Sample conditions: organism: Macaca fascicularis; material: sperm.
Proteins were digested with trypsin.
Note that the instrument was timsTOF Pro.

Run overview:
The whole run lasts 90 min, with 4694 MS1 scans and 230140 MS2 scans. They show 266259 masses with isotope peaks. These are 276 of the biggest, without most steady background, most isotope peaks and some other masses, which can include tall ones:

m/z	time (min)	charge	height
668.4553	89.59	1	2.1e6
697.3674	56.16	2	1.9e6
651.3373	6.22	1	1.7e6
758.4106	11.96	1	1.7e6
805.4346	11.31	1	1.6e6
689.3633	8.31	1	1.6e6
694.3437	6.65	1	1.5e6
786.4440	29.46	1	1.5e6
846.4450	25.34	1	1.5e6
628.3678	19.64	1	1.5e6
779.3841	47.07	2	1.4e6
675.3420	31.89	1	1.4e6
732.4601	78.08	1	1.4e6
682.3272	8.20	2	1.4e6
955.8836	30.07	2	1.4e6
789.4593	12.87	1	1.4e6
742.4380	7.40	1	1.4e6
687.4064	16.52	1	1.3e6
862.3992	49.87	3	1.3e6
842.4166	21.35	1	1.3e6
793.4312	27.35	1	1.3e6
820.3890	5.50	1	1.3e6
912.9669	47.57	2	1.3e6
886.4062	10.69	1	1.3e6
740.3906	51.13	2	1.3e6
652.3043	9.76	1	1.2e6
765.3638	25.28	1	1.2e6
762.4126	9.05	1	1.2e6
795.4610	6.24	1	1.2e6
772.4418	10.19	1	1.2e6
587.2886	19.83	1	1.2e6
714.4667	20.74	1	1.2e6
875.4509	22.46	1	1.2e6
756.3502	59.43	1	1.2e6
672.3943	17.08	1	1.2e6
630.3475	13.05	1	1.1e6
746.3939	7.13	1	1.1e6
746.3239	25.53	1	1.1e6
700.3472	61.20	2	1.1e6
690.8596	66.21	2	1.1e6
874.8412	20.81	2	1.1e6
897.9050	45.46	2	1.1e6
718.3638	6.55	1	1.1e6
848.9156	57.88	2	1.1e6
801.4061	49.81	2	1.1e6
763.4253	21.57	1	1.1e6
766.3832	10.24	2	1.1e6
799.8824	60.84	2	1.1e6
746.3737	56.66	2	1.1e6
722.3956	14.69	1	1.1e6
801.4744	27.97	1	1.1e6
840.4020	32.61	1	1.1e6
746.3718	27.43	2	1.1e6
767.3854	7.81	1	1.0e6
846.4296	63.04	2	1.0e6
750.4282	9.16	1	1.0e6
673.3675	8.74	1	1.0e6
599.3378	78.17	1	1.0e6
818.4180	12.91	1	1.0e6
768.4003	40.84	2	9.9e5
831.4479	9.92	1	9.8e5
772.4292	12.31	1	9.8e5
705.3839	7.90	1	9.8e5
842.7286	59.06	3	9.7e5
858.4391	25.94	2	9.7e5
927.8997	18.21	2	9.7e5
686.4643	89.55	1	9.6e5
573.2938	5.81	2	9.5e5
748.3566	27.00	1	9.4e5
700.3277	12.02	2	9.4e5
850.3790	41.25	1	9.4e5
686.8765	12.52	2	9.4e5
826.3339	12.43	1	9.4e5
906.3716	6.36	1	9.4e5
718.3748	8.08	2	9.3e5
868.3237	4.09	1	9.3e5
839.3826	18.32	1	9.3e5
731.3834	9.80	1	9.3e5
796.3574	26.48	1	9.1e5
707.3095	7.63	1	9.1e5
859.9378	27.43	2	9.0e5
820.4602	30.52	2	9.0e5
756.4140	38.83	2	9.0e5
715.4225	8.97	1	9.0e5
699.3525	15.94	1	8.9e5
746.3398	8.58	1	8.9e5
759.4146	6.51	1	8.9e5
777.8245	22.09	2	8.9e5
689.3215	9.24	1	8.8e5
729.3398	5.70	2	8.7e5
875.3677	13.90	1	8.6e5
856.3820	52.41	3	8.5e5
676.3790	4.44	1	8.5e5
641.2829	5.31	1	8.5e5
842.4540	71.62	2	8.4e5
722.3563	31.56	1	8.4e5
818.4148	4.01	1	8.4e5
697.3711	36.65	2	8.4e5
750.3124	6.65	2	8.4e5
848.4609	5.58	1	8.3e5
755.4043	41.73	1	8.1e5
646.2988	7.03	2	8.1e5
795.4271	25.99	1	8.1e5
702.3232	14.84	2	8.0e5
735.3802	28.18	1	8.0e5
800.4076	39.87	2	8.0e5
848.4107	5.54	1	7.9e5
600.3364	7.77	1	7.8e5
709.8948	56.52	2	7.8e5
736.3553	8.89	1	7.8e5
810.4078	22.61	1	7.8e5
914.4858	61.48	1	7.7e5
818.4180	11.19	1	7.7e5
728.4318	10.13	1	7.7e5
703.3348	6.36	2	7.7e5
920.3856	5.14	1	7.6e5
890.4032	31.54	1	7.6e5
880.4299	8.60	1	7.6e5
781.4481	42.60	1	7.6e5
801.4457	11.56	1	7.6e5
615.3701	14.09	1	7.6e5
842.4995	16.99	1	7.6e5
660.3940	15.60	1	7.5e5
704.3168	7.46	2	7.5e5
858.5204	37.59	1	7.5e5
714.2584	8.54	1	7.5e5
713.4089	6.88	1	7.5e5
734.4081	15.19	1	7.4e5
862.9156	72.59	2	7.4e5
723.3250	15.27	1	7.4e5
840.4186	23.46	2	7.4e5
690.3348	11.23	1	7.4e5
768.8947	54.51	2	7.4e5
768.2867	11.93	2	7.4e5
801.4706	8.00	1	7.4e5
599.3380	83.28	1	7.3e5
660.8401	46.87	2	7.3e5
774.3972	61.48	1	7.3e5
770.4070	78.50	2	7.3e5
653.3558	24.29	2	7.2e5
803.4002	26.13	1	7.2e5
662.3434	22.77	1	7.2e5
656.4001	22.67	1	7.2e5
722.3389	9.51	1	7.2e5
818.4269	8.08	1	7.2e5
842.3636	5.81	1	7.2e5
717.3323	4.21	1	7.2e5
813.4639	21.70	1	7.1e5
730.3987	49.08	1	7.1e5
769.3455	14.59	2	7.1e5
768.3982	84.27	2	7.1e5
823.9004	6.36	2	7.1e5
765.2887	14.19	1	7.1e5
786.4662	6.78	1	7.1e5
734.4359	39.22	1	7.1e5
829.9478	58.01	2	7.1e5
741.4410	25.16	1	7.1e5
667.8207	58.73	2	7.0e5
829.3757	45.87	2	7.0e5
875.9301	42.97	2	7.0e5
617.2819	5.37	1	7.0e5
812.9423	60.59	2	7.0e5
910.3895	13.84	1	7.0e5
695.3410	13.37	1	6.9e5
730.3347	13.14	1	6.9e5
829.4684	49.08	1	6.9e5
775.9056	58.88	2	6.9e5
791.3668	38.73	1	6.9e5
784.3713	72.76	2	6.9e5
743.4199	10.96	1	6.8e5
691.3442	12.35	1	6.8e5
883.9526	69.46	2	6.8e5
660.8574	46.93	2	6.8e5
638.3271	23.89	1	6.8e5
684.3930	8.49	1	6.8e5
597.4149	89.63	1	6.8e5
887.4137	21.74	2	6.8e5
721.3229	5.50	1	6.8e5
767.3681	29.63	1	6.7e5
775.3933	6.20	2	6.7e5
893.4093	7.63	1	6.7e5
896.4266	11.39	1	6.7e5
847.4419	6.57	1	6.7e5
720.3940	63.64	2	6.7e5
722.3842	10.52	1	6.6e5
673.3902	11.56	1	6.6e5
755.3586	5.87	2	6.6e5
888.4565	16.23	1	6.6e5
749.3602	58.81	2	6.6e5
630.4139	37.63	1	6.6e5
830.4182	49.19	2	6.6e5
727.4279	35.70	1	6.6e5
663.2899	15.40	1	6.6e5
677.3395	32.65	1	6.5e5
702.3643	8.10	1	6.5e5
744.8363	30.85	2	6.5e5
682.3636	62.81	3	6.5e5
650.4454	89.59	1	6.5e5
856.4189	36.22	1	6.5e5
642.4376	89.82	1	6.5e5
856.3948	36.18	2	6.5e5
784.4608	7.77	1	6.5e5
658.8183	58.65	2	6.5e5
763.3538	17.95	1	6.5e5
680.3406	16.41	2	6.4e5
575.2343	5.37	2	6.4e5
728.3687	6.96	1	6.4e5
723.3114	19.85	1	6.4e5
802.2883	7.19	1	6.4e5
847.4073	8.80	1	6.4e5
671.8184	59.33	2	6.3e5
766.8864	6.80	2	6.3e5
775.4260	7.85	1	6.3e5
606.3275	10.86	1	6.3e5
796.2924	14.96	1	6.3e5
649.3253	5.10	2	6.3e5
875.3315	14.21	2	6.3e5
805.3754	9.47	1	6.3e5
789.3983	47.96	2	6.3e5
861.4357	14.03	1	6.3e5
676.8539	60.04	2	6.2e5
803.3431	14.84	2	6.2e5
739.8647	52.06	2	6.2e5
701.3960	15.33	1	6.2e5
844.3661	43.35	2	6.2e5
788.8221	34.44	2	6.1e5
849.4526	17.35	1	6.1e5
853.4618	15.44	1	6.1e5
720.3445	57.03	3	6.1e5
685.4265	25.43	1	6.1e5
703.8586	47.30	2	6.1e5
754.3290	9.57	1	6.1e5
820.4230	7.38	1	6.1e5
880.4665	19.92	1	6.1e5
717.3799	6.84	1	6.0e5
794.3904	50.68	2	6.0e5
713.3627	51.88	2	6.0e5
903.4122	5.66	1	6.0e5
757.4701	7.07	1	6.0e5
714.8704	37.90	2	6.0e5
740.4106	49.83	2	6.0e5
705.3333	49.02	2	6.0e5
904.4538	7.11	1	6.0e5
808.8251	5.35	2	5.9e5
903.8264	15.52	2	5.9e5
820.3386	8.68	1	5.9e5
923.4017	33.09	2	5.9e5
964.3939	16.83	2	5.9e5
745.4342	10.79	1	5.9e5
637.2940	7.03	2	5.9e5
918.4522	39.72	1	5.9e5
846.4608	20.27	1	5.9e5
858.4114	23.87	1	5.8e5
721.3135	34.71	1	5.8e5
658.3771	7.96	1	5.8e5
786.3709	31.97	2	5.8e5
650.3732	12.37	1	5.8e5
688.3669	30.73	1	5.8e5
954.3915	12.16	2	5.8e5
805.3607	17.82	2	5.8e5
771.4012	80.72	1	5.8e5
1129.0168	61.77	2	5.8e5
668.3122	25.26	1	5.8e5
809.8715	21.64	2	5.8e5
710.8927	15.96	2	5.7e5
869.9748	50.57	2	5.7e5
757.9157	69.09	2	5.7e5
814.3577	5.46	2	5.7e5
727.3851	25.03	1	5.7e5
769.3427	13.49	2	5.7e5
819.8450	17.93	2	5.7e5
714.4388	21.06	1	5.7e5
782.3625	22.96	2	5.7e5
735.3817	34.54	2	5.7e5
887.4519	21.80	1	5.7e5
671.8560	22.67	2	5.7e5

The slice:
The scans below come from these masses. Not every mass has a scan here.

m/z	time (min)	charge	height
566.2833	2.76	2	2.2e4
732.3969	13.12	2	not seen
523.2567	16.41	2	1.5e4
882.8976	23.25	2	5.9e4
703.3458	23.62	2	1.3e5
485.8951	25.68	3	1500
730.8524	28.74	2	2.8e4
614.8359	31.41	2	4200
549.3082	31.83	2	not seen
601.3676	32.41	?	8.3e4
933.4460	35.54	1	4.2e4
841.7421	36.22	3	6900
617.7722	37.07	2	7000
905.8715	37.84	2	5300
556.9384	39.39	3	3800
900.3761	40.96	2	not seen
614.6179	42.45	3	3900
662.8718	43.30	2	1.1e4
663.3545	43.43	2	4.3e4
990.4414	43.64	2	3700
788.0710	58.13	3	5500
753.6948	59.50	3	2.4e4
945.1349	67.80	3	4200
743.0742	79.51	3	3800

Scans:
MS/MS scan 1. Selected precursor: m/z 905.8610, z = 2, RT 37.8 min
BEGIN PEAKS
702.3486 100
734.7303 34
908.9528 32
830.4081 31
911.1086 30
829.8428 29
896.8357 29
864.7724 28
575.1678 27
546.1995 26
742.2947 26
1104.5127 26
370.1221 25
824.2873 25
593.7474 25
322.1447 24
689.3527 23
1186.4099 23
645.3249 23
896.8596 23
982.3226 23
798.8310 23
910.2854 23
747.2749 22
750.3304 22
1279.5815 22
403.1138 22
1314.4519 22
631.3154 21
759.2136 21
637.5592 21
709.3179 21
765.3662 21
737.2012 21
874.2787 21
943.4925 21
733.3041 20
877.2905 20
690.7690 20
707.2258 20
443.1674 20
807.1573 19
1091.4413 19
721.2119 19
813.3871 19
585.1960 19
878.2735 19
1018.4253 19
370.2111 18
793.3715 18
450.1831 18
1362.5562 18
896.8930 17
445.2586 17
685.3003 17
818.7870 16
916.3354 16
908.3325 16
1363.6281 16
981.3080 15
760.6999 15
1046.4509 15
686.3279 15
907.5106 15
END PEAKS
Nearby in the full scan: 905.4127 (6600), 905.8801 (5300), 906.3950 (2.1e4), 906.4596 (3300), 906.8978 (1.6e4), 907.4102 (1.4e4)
Peak assignments: no ion series assigned
Proposed peptide: unassigned

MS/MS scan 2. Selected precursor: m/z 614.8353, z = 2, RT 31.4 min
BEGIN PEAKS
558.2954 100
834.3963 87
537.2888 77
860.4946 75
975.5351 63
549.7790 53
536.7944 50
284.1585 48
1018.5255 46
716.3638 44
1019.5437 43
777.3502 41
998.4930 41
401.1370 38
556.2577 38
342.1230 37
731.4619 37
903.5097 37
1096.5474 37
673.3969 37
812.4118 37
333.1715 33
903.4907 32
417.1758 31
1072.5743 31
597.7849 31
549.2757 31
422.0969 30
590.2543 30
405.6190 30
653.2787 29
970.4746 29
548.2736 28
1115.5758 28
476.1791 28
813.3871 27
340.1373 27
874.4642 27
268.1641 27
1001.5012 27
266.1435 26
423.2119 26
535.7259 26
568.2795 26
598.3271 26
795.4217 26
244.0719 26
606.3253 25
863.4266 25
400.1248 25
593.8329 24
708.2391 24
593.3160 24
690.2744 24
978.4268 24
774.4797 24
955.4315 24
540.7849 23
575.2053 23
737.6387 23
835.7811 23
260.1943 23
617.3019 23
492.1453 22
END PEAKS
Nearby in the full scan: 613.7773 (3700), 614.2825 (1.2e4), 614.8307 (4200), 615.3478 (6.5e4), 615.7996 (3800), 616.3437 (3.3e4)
Peak assignments: 260.19 (y2 +LK), 774.48 (y6), 903.51 (y7 +E), 1018.53 (y8 +D), 1115.58 (y9 +P), 558.30 (y9^2), 556.26 (b5), 1001.50 (y8-NH3), 549.78 (y9-NH3^2), 606.33 (parent-NH3^2)
Proposed peptide: IPDETLEK(carb)LK [0.45] or (carb)-IPDETLEKLK [0.10] or IPDETLEKLK(carb) [0.10] or something else [0.35]

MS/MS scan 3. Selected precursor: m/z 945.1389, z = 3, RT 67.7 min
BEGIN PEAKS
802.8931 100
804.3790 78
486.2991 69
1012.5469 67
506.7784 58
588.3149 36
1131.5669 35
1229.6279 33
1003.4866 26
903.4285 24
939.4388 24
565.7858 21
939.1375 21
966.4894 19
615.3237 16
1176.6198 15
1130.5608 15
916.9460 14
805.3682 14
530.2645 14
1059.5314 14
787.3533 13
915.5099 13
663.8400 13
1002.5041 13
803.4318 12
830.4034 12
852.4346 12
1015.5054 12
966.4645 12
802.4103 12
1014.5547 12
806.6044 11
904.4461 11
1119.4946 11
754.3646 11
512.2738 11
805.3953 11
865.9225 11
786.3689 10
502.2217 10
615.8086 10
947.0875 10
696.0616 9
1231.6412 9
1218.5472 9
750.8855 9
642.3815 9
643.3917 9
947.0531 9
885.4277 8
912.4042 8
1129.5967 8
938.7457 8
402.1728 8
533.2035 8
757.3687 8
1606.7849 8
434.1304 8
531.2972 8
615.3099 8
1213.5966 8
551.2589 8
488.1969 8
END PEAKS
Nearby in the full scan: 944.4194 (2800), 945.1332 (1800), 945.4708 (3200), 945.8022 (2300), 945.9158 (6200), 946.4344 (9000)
Peak assignments: 486.30 (y4), 642.38 (y6 +GV), 802.41 (y7 +C(cam)), 915.51 (y8 +I), 1012.55 (y9 +P), 506.78 (y9^2), 588.31 (y10^2 +Y), 754.36 (y13^2 +ATC(cam)), 802.89 (y14^2 +P), 852.43 (y15^2 +V), 1015.51 (y19^2), 804.38 (b8), 903.43 (b9 +V), 1002.50 (b10 +V), 1059.53 (b11 +G), 1130.56 (b12 +A), 1229.63 (b13 +V), 488.20 (b5-H2O), 786.37 (b8-H2O), 787.35 (b8-NH3), 885.43 (b9-H2O), 939.14 (parent-H2O^3)
Proposed peptide: TTSSEINAVVGAVPATC(cam)YPIC(cam)GVPTIR [0.99]

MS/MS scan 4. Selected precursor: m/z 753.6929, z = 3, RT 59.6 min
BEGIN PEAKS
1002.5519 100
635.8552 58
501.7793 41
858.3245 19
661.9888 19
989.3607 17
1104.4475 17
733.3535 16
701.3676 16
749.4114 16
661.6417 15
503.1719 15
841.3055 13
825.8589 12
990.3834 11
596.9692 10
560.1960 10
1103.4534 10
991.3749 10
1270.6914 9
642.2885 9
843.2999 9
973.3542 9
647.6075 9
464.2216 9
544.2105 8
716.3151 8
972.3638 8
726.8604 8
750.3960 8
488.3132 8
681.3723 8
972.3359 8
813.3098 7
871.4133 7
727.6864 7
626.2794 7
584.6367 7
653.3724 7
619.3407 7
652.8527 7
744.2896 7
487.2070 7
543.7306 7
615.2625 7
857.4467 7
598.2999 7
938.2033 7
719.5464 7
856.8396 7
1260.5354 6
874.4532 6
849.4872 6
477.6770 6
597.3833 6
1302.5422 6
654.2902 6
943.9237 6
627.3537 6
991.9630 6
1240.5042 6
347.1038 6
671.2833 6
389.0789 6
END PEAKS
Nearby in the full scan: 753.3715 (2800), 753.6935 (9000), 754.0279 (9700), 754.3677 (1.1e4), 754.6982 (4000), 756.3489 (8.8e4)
Peak assignments: 749.41 (y6), 1002.55 (y9 +PGV), 501.78 (y9^2), 1270.69 (y11 +PK(carb)), 635.86 (y11^2), 701.37 (y12^2 +M), 487.21 (b5), 744.29 (b7 +PC(cam)), 858.32 (b8 +N), 989.36 (b9 +M), 841.31 (b8-NH3), 972.34 (b9-NH3), 1240.50 (b11-NH3), 503.17 (internal PC(cam)NM)
Proposed peptide: QATEGPC(cam)NMPK(carb)PGVFDLINK [0.40] or something else [0.60]

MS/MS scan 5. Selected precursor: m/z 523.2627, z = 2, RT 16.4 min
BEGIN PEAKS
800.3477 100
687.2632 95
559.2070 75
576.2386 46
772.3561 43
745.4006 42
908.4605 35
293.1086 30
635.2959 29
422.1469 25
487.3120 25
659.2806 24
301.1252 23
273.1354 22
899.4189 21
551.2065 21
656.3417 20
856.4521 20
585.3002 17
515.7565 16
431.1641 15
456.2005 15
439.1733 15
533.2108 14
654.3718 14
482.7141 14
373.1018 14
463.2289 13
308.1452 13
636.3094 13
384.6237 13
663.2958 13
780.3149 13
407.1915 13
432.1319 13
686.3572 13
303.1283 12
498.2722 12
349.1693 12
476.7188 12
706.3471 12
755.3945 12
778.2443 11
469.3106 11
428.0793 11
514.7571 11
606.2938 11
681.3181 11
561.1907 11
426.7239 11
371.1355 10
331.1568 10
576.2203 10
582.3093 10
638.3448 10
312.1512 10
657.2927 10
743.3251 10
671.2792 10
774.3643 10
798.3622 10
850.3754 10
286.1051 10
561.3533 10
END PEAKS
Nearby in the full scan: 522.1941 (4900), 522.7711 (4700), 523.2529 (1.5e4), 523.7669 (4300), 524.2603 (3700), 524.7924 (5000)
Peak assignments: 745.40 (y6), 908.46 (y7 +Y), 301.13 (b2 +HY), 559.21 (b4 +EE), 687.26 (b5 +Q), 800.35 (b6 +L), 899.42 (b7 +V), 469.31 (y4-H2O), 772.36 (a6), 422.15 (internal YEE)
Proposed peptide: HYEEQLVK [0.99]

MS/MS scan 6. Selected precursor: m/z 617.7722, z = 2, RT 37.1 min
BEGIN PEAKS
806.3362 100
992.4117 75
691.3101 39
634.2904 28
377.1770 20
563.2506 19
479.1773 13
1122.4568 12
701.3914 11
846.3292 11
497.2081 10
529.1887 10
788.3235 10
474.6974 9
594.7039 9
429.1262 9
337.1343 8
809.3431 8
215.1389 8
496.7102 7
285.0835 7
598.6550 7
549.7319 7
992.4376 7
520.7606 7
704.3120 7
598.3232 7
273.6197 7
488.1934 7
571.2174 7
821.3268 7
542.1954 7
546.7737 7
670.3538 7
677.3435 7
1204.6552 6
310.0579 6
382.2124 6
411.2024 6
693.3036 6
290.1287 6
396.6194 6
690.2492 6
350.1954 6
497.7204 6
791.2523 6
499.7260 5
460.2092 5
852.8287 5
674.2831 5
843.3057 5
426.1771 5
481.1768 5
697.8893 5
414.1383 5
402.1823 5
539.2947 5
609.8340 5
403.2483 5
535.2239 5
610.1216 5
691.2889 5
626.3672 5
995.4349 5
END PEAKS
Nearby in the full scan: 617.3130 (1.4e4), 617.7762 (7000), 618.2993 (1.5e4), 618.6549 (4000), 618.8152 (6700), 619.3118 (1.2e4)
Peak assignments: 377.18 (y3 +SDR), 563.25 (y4 +W), 634.29 (y5 +A), 691.31 (y6 +G), 806.34 (y7 +N(deam)), 992.41 (y8 +W), 496.71 (y8^2), 674.28 (y6-NH3), 788.32 (y7-H2O), 488.19 (y8-NH3^2), 411.20 (b3-H2O), 215.14 (a2)
Proposed peptide: IEWN(deam)GAWSDR [0.99]

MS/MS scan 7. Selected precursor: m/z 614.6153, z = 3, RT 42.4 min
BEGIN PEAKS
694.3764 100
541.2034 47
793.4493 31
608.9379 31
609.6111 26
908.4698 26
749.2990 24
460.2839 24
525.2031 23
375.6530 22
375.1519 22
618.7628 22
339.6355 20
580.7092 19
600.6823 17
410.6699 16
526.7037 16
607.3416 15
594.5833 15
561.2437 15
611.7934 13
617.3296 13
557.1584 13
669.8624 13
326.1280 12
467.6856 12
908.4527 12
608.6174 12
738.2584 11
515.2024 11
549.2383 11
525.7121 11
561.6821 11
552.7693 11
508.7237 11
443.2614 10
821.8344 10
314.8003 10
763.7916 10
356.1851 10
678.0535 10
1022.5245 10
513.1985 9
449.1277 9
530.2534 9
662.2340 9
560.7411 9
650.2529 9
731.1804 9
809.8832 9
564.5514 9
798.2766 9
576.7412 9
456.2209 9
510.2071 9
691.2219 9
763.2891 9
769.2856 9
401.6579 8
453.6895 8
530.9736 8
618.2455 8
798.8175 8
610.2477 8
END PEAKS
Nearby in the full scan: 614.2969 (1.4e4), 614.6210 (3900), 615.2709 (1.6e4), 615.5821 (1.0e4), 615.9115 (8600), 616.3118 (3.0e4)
Peak assignments: 460.28 (y4), 607.34 (y5 +F), 694.38 (y6 +S), 793.45 (y7 +V), 908.47 (y8 +D), 1022.52 (y9 +N), 541.20 (b4), 339.64 (b5^2 +H), 749.30 (b6 +A), 375.15 (b6^2), 410.67 (b7^2 +A), 467.69 (b8^2 +N), 525.20 (b9^2 +D), 618.25 (b11^2 +VS), 443.26 (y4-NH3), 401.66 (b7-H2O^2), 608.62 (parent-H2O^3), 608.94 (parent-NH3^3)
Proposed peptide: QD(-h2o)WEHAANDVSFATIR [0.45] or QDWE(-h2o)HAANDVSFATIR [0.40] or something else [0.15]

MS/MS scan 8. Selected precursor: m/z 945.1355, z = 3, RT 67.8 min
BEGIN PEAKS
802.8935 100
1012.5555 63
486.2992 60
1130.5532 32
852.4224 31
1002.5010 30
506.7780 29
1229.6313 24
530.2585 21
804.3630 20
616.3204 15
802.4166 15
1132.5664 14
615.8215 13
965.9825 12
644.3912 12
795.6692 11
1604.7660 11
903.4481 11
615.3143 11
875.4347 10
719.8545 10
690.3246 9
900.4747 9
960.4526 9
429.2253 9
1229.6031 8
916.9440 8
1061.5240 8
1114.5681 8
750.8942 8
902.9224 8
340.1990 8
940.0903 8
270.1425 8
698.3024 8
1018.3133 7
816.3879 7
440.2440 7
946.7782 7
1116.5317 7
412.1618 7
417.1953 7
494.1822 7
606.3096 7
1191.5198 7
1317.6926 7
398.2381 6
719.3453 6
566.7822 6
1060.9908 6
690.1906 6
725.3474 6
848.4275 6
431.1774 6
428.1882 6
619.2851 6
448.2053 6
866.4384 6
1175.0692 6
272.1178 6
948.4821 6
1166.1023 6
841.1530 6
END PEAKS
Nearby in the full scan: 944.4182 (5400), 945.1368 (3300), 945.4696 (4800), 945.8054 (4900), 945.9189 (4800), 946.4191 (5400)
The same precursor as scan 3 and at about the same time. The peaks in common include that scan's b12, b13, y4, y7, y9, y9^2, y14^2 and y15^2.
Peak assignments: 486.30 (y4), 802.42 (y7 +C(cam)GV), 1012.56 (y9 +PI), 506.78 (y9^2), 1604.77 (y14), 802.89 (y14^2), 852.42 (y15^2 +V), 965.98 (y18^2 +VGA), 619.29 (b6), 804.36 (b8 +NA), 903.45 (b9 +V), 1002.50 (b10 +V), 1130.55 (b12 +GA), 1229.63 (b13 +V), 272.12 (b3-H2O), 875.43 (a9), 270.14 (internal PAT), 398.24 (internal INAV), 417.20 (internal SSEI), 428.19 (internal PIC(cam)G)
Proposed peptide: TTSSEINAVVGAVPATC(cam)YPIC(cam)GVPTIR [0.90]

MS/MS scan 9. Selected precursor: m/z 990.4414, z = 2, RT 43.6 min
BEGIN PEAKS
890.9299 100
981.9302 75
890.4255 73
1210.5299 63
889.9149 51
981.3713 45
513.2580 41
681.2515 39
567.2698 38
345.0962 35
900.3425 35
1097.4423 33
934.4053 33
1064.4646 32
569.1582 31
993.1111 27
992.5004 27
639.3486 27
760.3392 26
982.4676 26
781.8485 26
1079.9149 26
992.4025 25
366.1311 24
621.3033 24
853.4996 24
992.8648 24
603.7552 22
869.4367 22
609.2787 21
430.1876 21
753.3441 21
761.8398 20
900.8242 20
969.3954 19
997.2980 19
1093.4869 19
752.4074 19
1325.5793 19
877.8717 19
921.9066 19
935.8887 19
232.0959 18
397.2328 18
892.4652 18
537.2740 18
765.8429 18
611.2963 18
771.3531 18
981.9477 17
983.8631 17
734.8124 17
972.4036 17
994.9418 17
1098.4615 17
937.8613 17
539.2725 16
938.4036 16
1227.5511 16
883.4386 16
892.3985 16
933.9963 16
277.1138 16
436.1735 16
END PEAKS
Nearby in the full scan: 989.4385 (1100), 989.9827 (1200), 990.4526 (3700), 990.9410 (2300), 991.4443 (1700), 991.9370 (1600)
Peak assignments: 609.28 (y5), 969.40 (y8 +AEC(cam)), 1097.44 (y9 +Q), 1210.53 (y10 +L), 1325.58 (y11 +D), 513.26 (b5), 883.44 (b9), 567.27 (b6-NH3), 753.34 (b8-NH3), 981.95 (parent-NH3^2)
Proposed peptide: ILDGNAADLQAEC(cam)DAFEK [0.60] or something else [0.40]

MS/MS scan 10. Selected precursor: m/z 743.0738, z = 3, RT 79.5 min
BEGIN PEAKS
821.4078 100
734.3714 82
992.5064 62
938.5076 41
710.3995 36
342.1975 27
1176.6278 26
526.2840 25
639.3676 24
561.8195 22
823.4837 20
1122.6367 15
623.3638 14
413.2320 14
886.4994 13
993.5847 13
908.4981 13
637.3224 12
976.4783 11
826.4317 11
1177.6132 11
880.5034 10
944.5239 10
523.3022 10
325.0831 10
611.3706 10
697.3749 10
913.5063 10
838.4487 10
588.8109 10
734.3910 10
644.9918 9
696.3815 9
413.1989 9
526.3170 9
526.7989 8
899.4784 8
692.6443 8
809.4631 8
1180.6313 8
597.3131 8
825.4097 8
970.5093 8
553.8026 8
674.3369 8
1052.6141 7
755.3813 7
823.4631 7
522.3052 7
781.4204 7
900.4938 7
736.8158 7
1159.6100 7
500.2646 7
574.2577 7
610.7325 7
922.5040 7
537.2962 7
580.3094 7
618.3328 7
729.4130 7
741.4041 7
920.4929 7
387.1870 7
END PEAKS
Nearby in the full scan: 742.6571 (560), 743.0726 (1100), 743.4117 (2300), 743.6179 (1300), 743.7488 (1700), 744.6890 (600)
Peak assignments: 522.31 (y4), 637.32 (y5 +D), 734.39 (y6 +P), 821.41 (y7 +S), 992.51 (y8 +K(carb)), 1176.63 (y10 +AI), 588.81 (y10^2), 342.20 (b3 +LEV), 413.23 (b4 +A), 623.36 (b6 +PI), 710.40 (b7 +S), 825.41 (b8 +D), 938.51 (b9 +I), 1122.64 (b11 +IA), 1159.61 (y10-NH3), 580.31 (y10-NH3^2), 899.48 (y16-NH3^2), 920.49 (b9-H2O), 413.20 (internal PISD), 526.28 (internal PISDI), 639.37 (internal PISDII)
Proposed peptide: LEVAPISDIIAIK(carb)SPDTFVR [0.90]

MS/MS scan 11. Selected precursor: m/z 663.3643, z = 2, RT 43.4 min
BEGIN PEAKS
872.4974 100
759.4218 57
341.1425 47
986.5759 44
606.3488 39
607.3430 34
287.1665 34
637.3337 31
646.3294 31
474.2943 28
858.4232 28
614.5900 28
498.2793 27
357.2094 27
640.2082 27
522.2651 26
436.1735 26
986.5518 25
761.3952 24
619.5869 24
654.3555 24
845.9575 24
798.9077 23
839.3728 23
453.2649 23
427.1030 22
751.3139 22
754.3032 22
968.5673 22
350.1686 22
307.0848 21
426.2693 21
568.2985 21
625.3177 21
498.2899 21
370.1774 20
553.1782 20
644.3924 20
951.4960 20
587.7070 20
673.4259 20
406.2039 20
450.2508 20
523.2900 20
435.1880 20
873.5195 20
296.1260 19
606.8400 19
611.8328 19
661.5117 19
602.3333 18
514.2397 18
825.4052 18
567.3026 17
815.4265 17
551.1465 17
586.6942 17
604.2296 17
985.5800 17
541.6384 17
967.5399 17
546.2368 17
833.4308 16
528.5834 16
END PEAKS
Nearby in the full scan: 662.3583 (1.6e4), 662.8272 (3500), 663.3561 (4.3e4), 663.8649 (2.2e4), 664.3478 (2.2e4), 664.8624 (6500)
Peak assignments: 474.29 (y4), 644.39 (y6 +GI), 759.42 (y7 +N(deam)), 872.50 (y8 +I), 985.58 (y9 +L), 606.35 (y11^2 +PE), 341.14 (b3 +NPE), 567.30 (b5 +LI), 951.50 (b9), 357.21 (y3-H2O), 968.57 (y9-NH3), 654.36 (parent-H2O^2), 453.26 (internal PELI), 625.32 (internal PELIN(deam)G)
Proposed peptide: NPELIN(deam)GIVEVK [0.99]

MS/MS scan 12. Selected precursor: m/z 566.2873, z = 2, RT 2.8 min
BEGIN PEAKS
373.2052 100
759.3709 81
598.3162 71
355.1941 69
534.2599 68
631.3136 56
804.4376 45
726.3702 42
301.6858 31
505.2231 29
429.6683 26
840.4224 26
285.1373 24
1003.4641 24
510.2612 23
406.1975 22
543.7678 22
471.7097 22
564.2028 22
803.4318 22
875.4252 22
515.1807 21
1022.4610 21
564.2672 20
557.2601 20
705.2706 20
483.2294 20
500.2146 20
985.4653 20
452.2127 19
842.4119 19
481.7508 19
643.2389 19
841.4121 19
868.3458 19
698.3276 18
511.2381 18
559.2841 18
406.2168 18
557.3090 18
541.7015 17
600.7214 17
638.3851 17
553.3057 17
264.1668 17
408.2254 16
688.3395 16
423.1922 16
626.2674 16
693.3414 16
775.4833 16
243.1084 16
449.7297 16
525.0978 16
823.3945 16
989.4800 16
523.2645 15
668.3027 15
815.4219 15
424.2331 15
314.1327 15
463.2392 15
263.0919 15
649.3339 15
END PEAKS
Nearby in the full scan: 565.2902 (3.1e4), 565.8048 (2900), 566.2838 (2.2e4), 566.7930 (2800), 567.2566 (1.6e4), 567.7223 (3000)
Peak assignments: 373.21 (y3 +PEK), 598.32 (y5 +PQ), 726.37 (y6 +Q), 534.26 (b4), 631.31 (b5 +P), 759.37 (b6 +Q), 985.47 (b8 +PE), 355.19 (y3-H2O), 823.39 (y7-NH3), 264.17 (a2), 452.21 (internal PQPE)
Proposed peptide: KYNQPQPEK [0.99]

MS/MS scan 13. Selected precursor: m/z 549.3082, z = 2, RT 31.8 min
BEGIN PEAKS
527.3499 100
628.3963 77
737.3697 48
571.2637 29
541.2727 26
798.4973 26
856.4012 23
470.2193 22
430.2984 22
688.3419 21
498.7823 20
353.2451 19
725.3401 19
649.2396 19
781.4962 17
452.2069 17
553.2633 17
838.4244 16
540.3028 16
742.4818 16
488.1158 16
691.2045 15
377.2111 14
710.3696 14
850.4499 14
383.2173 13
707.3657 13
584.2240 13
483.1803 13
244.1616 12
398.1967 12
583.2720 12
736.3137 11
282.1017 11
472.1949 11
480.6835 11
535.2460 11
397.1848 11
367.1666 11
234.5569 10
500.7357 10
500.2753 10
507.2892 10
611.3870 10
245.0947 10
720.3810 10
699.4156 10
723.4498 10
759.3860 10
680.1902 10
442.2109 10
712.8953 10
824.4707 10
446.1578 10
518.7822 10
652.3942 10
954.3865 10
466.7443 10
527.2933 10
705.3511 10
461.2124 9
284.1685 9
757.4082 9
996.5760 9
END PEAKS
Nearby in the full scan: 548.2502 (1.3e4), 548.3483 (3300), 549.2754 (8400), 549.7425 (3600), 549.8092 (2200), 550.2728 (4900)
Peak assignments: 430.30 (y4), 527.35 (y5 +P), 628.40 (y6 +T), 798.50 (y8 +GL), 996.58 (y10 +DT(-h2o)), 498.78 (y10^2), 470.22 (b5), 571.26 (b6 +T), 725.34 (b8 +PG), 838.42 (b9 +L), 282.10 (b3-H2O), 452.21 (b5-H2O), 553.26 (b6-H2O), 540.30 (parent-H2O^2)
Proposed peptide: TDT(-h2o)GLTPGLLK [0.40] or TD(-h2o)TGLTPGLLK [0.25] or T(-h2o)DTGLTPGLLK [0.25]

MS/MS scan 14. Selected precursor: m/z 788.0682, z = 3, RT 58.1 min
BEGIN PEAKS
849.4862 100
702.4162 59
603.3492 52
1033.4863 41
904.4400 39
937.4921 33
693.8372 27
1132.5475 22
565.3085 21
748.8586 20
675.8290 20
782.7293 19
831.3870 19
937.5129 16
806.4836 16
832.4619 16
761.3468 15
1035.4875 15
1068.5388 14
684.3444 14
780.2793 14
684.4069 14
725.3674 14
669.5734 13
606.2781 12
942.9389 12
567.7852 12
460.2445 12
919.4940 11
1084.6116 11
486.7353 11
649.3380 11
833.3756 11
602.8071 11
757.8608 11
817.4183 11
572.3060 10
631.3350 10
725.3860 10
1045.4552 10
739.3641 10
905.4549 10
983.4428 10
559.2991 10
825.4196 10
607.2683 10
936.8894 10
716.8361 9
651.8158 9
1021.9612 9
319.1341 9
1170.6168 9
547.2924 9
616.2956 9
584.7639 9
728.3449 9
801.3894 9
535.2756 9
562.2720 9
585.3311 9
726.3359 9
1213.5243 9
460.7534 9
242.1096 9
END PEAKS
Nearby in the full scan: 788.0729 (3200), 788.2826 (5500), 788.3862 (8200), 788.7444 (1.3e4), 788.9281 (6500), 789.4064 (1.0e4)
Peak assignments: 603.35 (y5), 702.42 (y6 +V), 849.49 (y7 +F), 565.31 (b5), 937.51 (b9), 1068.54 (b10 +M), 585.33 (y5-H2O), 684.41 (y6-H2O), 832.46 (y7-NH3), 547.29 (b5-H2O), 649.34 (b6-NH3), 919.49 (b9-H2O), 460.24 (b9-H2O^2), 748.86 (b14-NH3^2)
Proposed peptide: NLHSITGTLMTDTQFVSAVK(carb)R [0.40] or something else [0.60]

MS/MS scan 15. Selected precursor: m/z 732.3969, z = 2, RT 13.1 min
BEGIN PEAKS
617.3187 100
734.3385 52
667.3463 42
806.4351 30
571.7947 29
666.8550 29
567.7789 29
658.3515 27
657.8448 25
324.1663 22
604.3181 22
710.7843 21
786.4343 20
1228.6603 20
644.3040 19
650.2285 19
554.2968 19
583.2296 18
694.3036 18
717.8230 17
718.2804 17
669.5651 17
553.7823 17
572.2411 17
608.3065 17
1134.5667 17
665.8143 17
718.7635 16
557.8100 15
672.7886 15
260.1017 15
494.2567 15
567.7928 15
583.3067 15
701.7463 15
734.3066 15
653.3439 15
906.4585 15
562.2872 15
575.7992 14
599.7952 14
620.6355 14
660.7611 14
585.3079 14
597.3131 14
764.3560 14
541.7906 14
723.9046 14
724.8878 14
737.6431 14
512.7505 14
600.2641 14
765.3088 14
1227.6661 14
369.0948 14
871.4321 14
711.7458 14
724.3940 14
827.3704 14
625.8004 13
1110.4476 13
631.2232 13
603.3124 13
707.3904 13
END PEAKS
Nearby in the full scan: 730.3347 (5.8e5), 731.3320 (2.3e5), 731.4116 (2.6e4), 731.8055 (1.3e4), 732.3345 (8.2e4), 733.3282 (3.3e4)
Peak assignments: 658.35 (y6), 1227.67 (y12), 324.17 (b3 +VHS), 806.44 (b8), 1134.57 (b11 +PAC(cam)), 567.79 (b11^2), 617.32 (b12^2 +V), 666.86 (b13^2 +V), 608.31 (b12-H2O^2), 657.84 (b13-H2O^2), 723.90 (parent-NH3^2), 1228.66 (y12 M+1)
Proposed peptide: VHSSGKPIPAC(cam)VVL [0.70] or something else [0.30]

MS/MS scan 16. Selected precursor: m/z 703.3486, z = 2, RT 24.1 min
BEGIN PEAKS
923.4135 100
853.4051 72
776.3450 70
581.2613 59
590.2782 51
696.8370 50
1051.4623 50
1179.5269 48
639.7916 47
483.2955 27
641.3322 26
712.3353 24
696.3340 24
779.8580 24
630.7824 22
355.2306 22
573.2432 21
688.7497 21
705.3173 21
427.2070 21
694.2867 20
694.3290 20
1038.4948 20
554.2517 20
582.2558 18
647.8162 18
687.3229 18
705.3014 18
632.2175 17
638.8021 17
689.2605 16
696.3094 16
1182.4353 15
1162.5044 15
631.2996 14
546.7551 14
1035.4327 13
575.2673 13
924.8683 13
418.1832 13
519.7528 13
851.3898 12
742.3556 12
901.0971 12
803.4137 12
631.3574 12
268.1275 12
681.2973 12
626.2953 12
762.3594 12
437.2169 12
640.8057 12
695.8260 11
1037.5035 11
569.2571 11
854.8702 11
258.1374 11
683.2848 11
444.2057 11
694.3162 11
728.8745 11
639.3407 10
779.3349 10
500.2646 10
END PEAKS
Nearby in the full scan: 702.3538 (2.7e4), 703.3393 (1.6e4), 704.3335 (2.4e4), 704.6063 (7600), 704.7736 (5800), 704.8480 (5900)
Peak assignments: 590.28 (y5), 705.32 (y6 +D), 776.35 (y7 +A), 923.41 (y8 +F), 1051.46 (y9 +Q), 1179.53 (y10 +Q), 355.23 (b3 +ILQ), 483.30 (b4 +Q), 1162.50 (y10-NH3), 581.26 (y10-H2O^2)
Proposed peptide: ILQQFADNDVSR [0.99]

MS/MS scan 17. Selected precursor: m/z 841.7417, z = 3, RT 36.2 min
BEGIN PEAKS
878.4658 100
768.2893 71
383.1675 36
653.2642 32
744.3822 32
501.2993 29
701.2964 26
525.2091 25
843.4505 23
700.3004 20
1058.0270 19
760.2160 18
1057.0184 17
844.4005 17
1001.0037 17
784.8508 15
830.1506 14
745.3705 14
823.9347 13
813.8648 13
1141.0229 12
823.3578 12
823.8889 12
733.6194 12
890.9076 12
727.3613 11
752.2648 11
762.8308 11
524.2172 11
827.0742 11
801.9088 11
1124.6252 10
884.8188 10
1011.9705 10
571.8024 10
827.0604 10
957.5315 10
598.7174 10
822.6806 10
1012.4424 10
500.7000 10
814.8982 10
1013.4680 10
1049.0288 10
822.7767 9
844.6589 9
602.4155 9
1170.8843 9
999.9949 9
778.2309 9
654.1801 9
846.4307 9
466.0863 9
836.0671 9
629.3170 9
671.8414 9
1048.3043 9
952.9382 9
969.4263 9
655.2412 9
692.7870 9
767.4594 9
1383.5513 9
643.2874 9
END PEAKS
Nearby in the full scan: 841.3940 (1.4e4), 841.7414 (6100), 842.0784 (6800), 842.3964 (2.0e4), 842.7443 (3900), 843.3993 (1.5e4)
Peak assignments: 501.30 (y5), 744.38 (y7 +QD), 843.45 (y8 +V), 1124.63 (y11 +PAL), 878.47 (y17^2), 1057.02 (y20^2 +NQD), 525.21 (b5), 653.26 (b6 +Q), 768.29 (b7 +D), 700.30 (b13^2), 1011.97 (b19^2), 727.36 (y7-NH3), 836.07 (parent-NH3^3)
Proposed peptide: C(pyrocam)PGINQDPGPHKDPALVQDSGLPK [0.35] or something else [0.65]

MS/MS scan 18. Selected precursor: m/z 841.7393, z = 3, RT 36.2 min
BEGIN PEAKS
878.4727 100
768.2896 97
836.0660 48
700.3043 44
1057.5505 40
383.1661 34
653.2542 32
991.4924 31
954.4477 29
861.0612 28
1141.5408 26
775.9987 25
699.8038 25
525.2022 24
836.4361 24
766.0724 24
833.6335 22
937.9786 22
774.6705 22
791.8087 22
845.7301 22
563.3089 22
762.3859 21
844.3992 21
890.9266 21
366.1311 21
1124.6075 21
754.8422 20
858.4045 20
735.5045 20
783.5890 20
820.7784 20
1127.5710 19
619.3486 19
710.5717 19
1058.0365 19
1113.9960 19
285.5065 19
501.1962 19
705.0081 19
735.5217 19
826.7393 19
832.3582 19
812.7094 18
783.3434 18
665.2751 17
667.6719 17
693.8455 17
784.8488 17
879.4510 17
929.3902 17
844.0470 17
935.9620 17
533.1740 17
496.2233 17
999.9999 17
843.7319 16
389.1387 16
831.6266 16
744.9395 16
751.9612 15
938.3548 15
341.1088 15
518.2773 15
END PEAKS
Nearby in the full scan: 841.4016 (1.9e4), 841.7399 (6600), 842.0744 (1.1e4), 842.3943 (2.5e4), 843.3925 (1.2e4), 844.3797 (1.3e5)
Peak assignments: no ion series assigned
Proposed peptide: unidentified

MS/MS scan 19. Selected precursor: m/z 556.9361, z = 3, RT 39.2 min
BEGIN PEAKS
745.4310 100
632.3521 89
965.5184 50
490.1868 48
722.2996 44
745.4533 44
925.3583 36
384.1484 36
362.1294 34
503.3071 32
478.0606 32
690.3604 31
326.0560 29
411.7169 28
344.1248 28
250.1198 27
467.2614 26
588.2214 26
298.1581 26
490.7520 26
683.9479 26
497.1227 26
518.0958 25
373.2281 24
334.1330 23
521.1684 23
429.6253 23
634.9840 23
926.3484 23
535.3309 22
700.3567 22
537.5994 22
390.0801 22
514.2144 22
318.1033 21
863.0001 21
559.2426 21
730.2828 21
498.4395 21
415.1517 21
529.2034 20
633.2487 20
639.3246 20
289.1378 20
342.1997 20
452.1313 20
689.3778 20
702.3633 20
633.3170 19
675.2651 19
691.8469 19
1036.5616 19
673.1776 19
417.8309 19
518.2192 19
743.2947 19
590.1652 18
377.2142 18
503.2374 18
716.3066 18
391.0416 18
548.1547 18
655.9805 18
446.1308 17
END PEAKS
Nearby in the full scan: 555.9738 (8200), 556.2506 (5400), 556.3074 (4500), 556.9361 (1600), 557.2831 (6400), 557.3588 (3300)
Peak assignments: 632.35 (y5), 745.45 (y6 +I), 373.23 (y6^2), 965.52 (y8 +GY), 1036.56 (y9 +A), 633.25 (b6), 743.29 (b8-H2O)
Proposed peptide: SDPT(-h2o)SYAGYIEDLKK [0.15] or S(-h2o)DPTSYAGYIEDLKK [0.10] or SDPTS(-h2o)YAGYIEDLKK [0.10] or SD(-h2o)PTSYAGYIEDLKK [0.10] or something else [0.55]

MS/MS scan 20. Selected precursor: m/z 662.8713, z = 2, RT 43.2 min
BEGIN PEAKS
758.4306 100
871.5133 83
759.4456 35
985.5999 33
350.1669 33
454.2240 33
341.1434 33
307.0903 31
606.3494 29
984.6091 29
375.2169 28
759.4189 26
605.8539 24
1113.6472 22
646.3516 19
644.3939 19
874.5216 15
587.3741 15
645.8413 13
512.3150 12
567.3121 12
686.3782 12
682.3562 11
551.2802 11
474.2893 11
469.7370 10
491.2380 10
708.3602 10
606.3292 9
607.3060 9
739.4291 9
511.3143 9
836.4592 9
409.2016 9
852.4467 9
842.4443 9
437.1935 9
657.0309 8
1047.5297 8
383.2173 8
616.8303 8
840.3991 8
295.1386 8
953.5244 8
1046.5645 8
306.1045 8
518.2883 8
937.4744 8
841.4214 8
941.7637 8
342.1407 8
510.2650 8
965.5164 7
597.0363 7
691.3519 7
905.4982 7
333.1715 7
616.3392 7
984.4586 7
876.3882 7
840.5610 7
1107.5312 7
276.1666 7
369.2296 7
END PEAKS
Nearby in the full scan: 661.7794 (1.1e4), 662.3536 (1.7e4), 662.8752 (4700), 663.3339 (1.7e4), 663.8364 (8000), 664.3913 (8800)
Against scan 11, this peptide measures about 0.99 Da lighter. Shared peaks include that scan's b3, b5, y4 and y6. Moved by the same mass, divided by the ion's charge: that scan's y7 to 758.43, y8 to 871.51, y9 to 984.61, y11^2 to 605.85.
Peak assignments: 375.22 (y3 +EVK), 474.29 (y4 +V), 587.37 (y5 +I), 644.39 (y6 +G), 758.43 (y7 +N), 871.51 (y8 +I), 984.61 (y9 +L), 1113.65 (y10 +E), 605.85 (y11^2 +P), 341.14 (b3 +NPE), 454.22 (b4 +L), 567.31 (b5 +I), 437.19 (b4-NH3)
Proposed peptide: NPELINGIVEVK [0.99]

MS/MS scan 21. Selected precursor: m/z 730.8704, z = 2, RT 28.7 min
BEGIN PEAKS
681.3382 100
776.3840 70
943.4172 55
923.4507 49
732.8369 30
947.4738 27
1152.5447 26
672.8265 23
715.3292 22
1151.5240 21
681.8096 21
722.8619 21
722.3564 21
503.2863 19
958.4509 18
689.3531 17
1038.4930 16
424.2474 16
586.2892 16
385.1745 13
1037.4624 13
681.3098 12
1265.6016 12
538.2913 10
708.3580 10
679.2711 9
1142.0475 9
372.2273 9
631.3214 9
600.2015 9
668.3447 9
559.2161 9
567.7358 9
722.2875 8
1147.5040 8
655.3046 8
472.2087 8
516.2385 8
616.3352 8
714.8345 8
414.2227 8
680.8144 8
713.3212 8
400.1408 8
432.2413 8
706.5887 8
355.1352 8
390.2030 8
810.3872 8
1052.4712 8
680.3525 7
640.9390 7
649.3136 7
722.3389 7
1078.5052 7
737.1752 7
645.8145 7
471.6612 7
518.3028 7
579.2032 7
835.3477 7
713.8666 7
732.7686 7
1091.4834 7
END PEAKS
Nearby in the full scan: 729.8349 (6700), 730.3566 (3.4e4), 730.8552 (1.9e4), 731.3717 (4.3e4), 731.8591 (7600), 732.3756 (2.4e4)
Peak assignments: 503.29 (y4), 689.35 (y6 +AD), 776.38 (y7 +S), 923.45 (y8 +F), 1151.52 (y10 +NN), 681.34 (y12^2 +PL), 424.25 (b4), 538.29 (b5 +N), 958.45 (b9), 672.83 (y12-NH3^2), 668.34 (b6-NH3), 722.36 (parent-NH3^2), 586.29 (internal PLNNF), 722.86 (parent-NH3^2 M+1)
Proposed peptide: VPLNNFSADQVTR [0.99]

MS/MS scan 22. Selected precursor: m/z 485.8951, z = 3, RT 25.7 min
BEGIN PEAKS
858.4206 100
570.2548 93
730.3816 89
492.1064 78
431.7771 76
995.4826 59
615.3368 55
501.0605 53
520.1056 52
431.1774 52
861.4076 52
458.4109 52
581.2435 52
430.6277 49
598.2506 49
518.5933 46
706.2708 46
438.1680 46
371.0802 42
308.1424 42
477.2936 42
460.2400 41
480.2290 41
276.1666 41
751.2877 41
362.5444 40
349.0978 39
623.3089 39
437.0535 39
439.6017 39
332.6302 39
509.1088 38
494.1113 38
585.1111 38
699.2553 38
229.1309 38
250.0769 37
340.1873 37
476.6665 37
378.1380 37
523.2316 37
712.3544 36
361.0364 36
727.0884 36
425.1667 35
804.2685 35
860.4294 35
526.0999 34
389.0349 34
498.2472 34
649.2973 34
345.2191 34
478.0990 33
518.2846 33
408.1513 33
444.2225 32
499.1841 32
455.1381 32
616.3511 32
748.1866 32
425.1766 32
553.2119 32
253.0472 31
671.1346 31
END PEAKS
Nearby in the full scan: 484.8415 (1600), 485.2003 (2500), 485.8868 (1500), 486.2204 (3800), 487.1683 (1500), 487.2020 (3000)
Peak assignments: 276.17 (y2 +TR), 518.28 (y4 +LE), 615.34 (y5 +P), 858.42 (y7 +EN), 995.48 (y8 +H), 498.25 (y8^2), 598.25 (b5), 712.35 (y6-NH3), 480.23 (parent-NH3^3)
Proposed peptide: PDFTHENPLETR [0.60] or something else [0.40]

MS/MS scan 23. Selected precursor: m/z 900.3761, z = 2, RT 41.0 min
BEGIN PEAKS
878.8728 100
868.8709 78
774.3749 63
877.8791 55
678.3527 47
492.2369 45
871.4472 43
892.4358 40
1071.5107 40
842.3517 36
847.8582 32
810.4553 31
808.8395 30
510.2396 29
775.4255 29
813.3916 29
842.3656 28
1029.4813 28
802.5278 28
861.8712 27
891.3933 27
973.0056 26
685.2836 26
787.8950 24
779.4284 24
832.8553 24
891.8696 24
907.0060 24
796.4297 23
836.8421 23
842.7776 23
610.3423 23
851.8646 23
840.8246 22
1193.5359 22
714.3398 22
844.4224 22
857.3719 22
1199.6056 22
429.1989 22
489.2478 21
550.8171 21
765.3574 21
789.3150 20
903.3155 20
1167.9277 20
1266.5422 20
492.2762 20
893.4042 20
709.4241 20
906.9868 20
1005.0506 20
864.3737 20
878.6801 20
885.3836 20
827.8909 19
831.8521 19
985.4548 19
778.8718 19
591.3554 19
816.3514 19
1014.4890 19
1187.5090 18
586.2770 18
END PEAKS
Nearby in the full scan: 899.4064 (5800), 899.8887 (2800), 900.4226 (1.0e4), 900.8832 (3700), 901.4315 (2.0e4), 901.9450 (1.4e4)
Peak assignments: no ion series assigned
Proposed peptide: no confident match

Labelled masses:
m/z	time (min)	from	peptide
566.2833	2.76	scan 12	KYNQPQPEK
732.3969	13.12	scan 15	VHSSGKPIPAC(cam)VVL (uncertain)
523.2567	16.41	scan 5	HYEEQLVK
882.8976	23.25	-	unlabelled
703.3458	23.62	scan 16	ILQQFADNDVSR
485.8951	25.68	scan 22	PDFTHENPLETR (uncertain)
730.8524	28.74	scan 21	VPLNNFSADQVTR
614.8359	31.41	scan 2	IPDETLEK(carb)LK (only a guess)
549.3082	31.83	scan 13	TDT(-h2o)GLTPGLLK (site uncertain)
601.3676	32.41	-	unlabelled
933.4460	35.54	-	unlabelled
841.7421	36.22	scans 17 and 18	C(pyrocam)PGINQDPGPHKDPALVQDSGLPK (only a guess)
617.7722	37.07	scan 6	IEWN(deam)GAWSDR
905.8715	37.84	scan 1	unlabelled
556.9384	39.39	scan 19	SDPT(-h2o)SYAGYIEDLKK (only a guess)
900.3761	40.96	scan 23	unlabelled
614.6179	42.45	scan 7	QD(-h2o)WEHAANDVSFATIR (site uncertain)
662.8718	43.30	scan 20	NPELINGIVEVK
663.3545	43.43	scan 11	NPELIN(deam)GIVEVK
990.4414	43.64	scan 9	ILDGNAADLQAEC(cam)DAFEK (uncertain)
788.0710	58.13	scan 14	NLHSITGTLMTDTQFVSAVK(carb)R (only a guess)
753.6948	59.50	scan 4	QATEGPC(cam)NMPK(carb)PGVFDLINK (only a guess)
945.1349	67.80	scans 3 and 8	TTSSEINAVVGAVPATC(cam)YPIC(cam)GVPTIR
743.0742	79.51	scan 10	LEVAPISDIIAIK(carb)SPDTFVR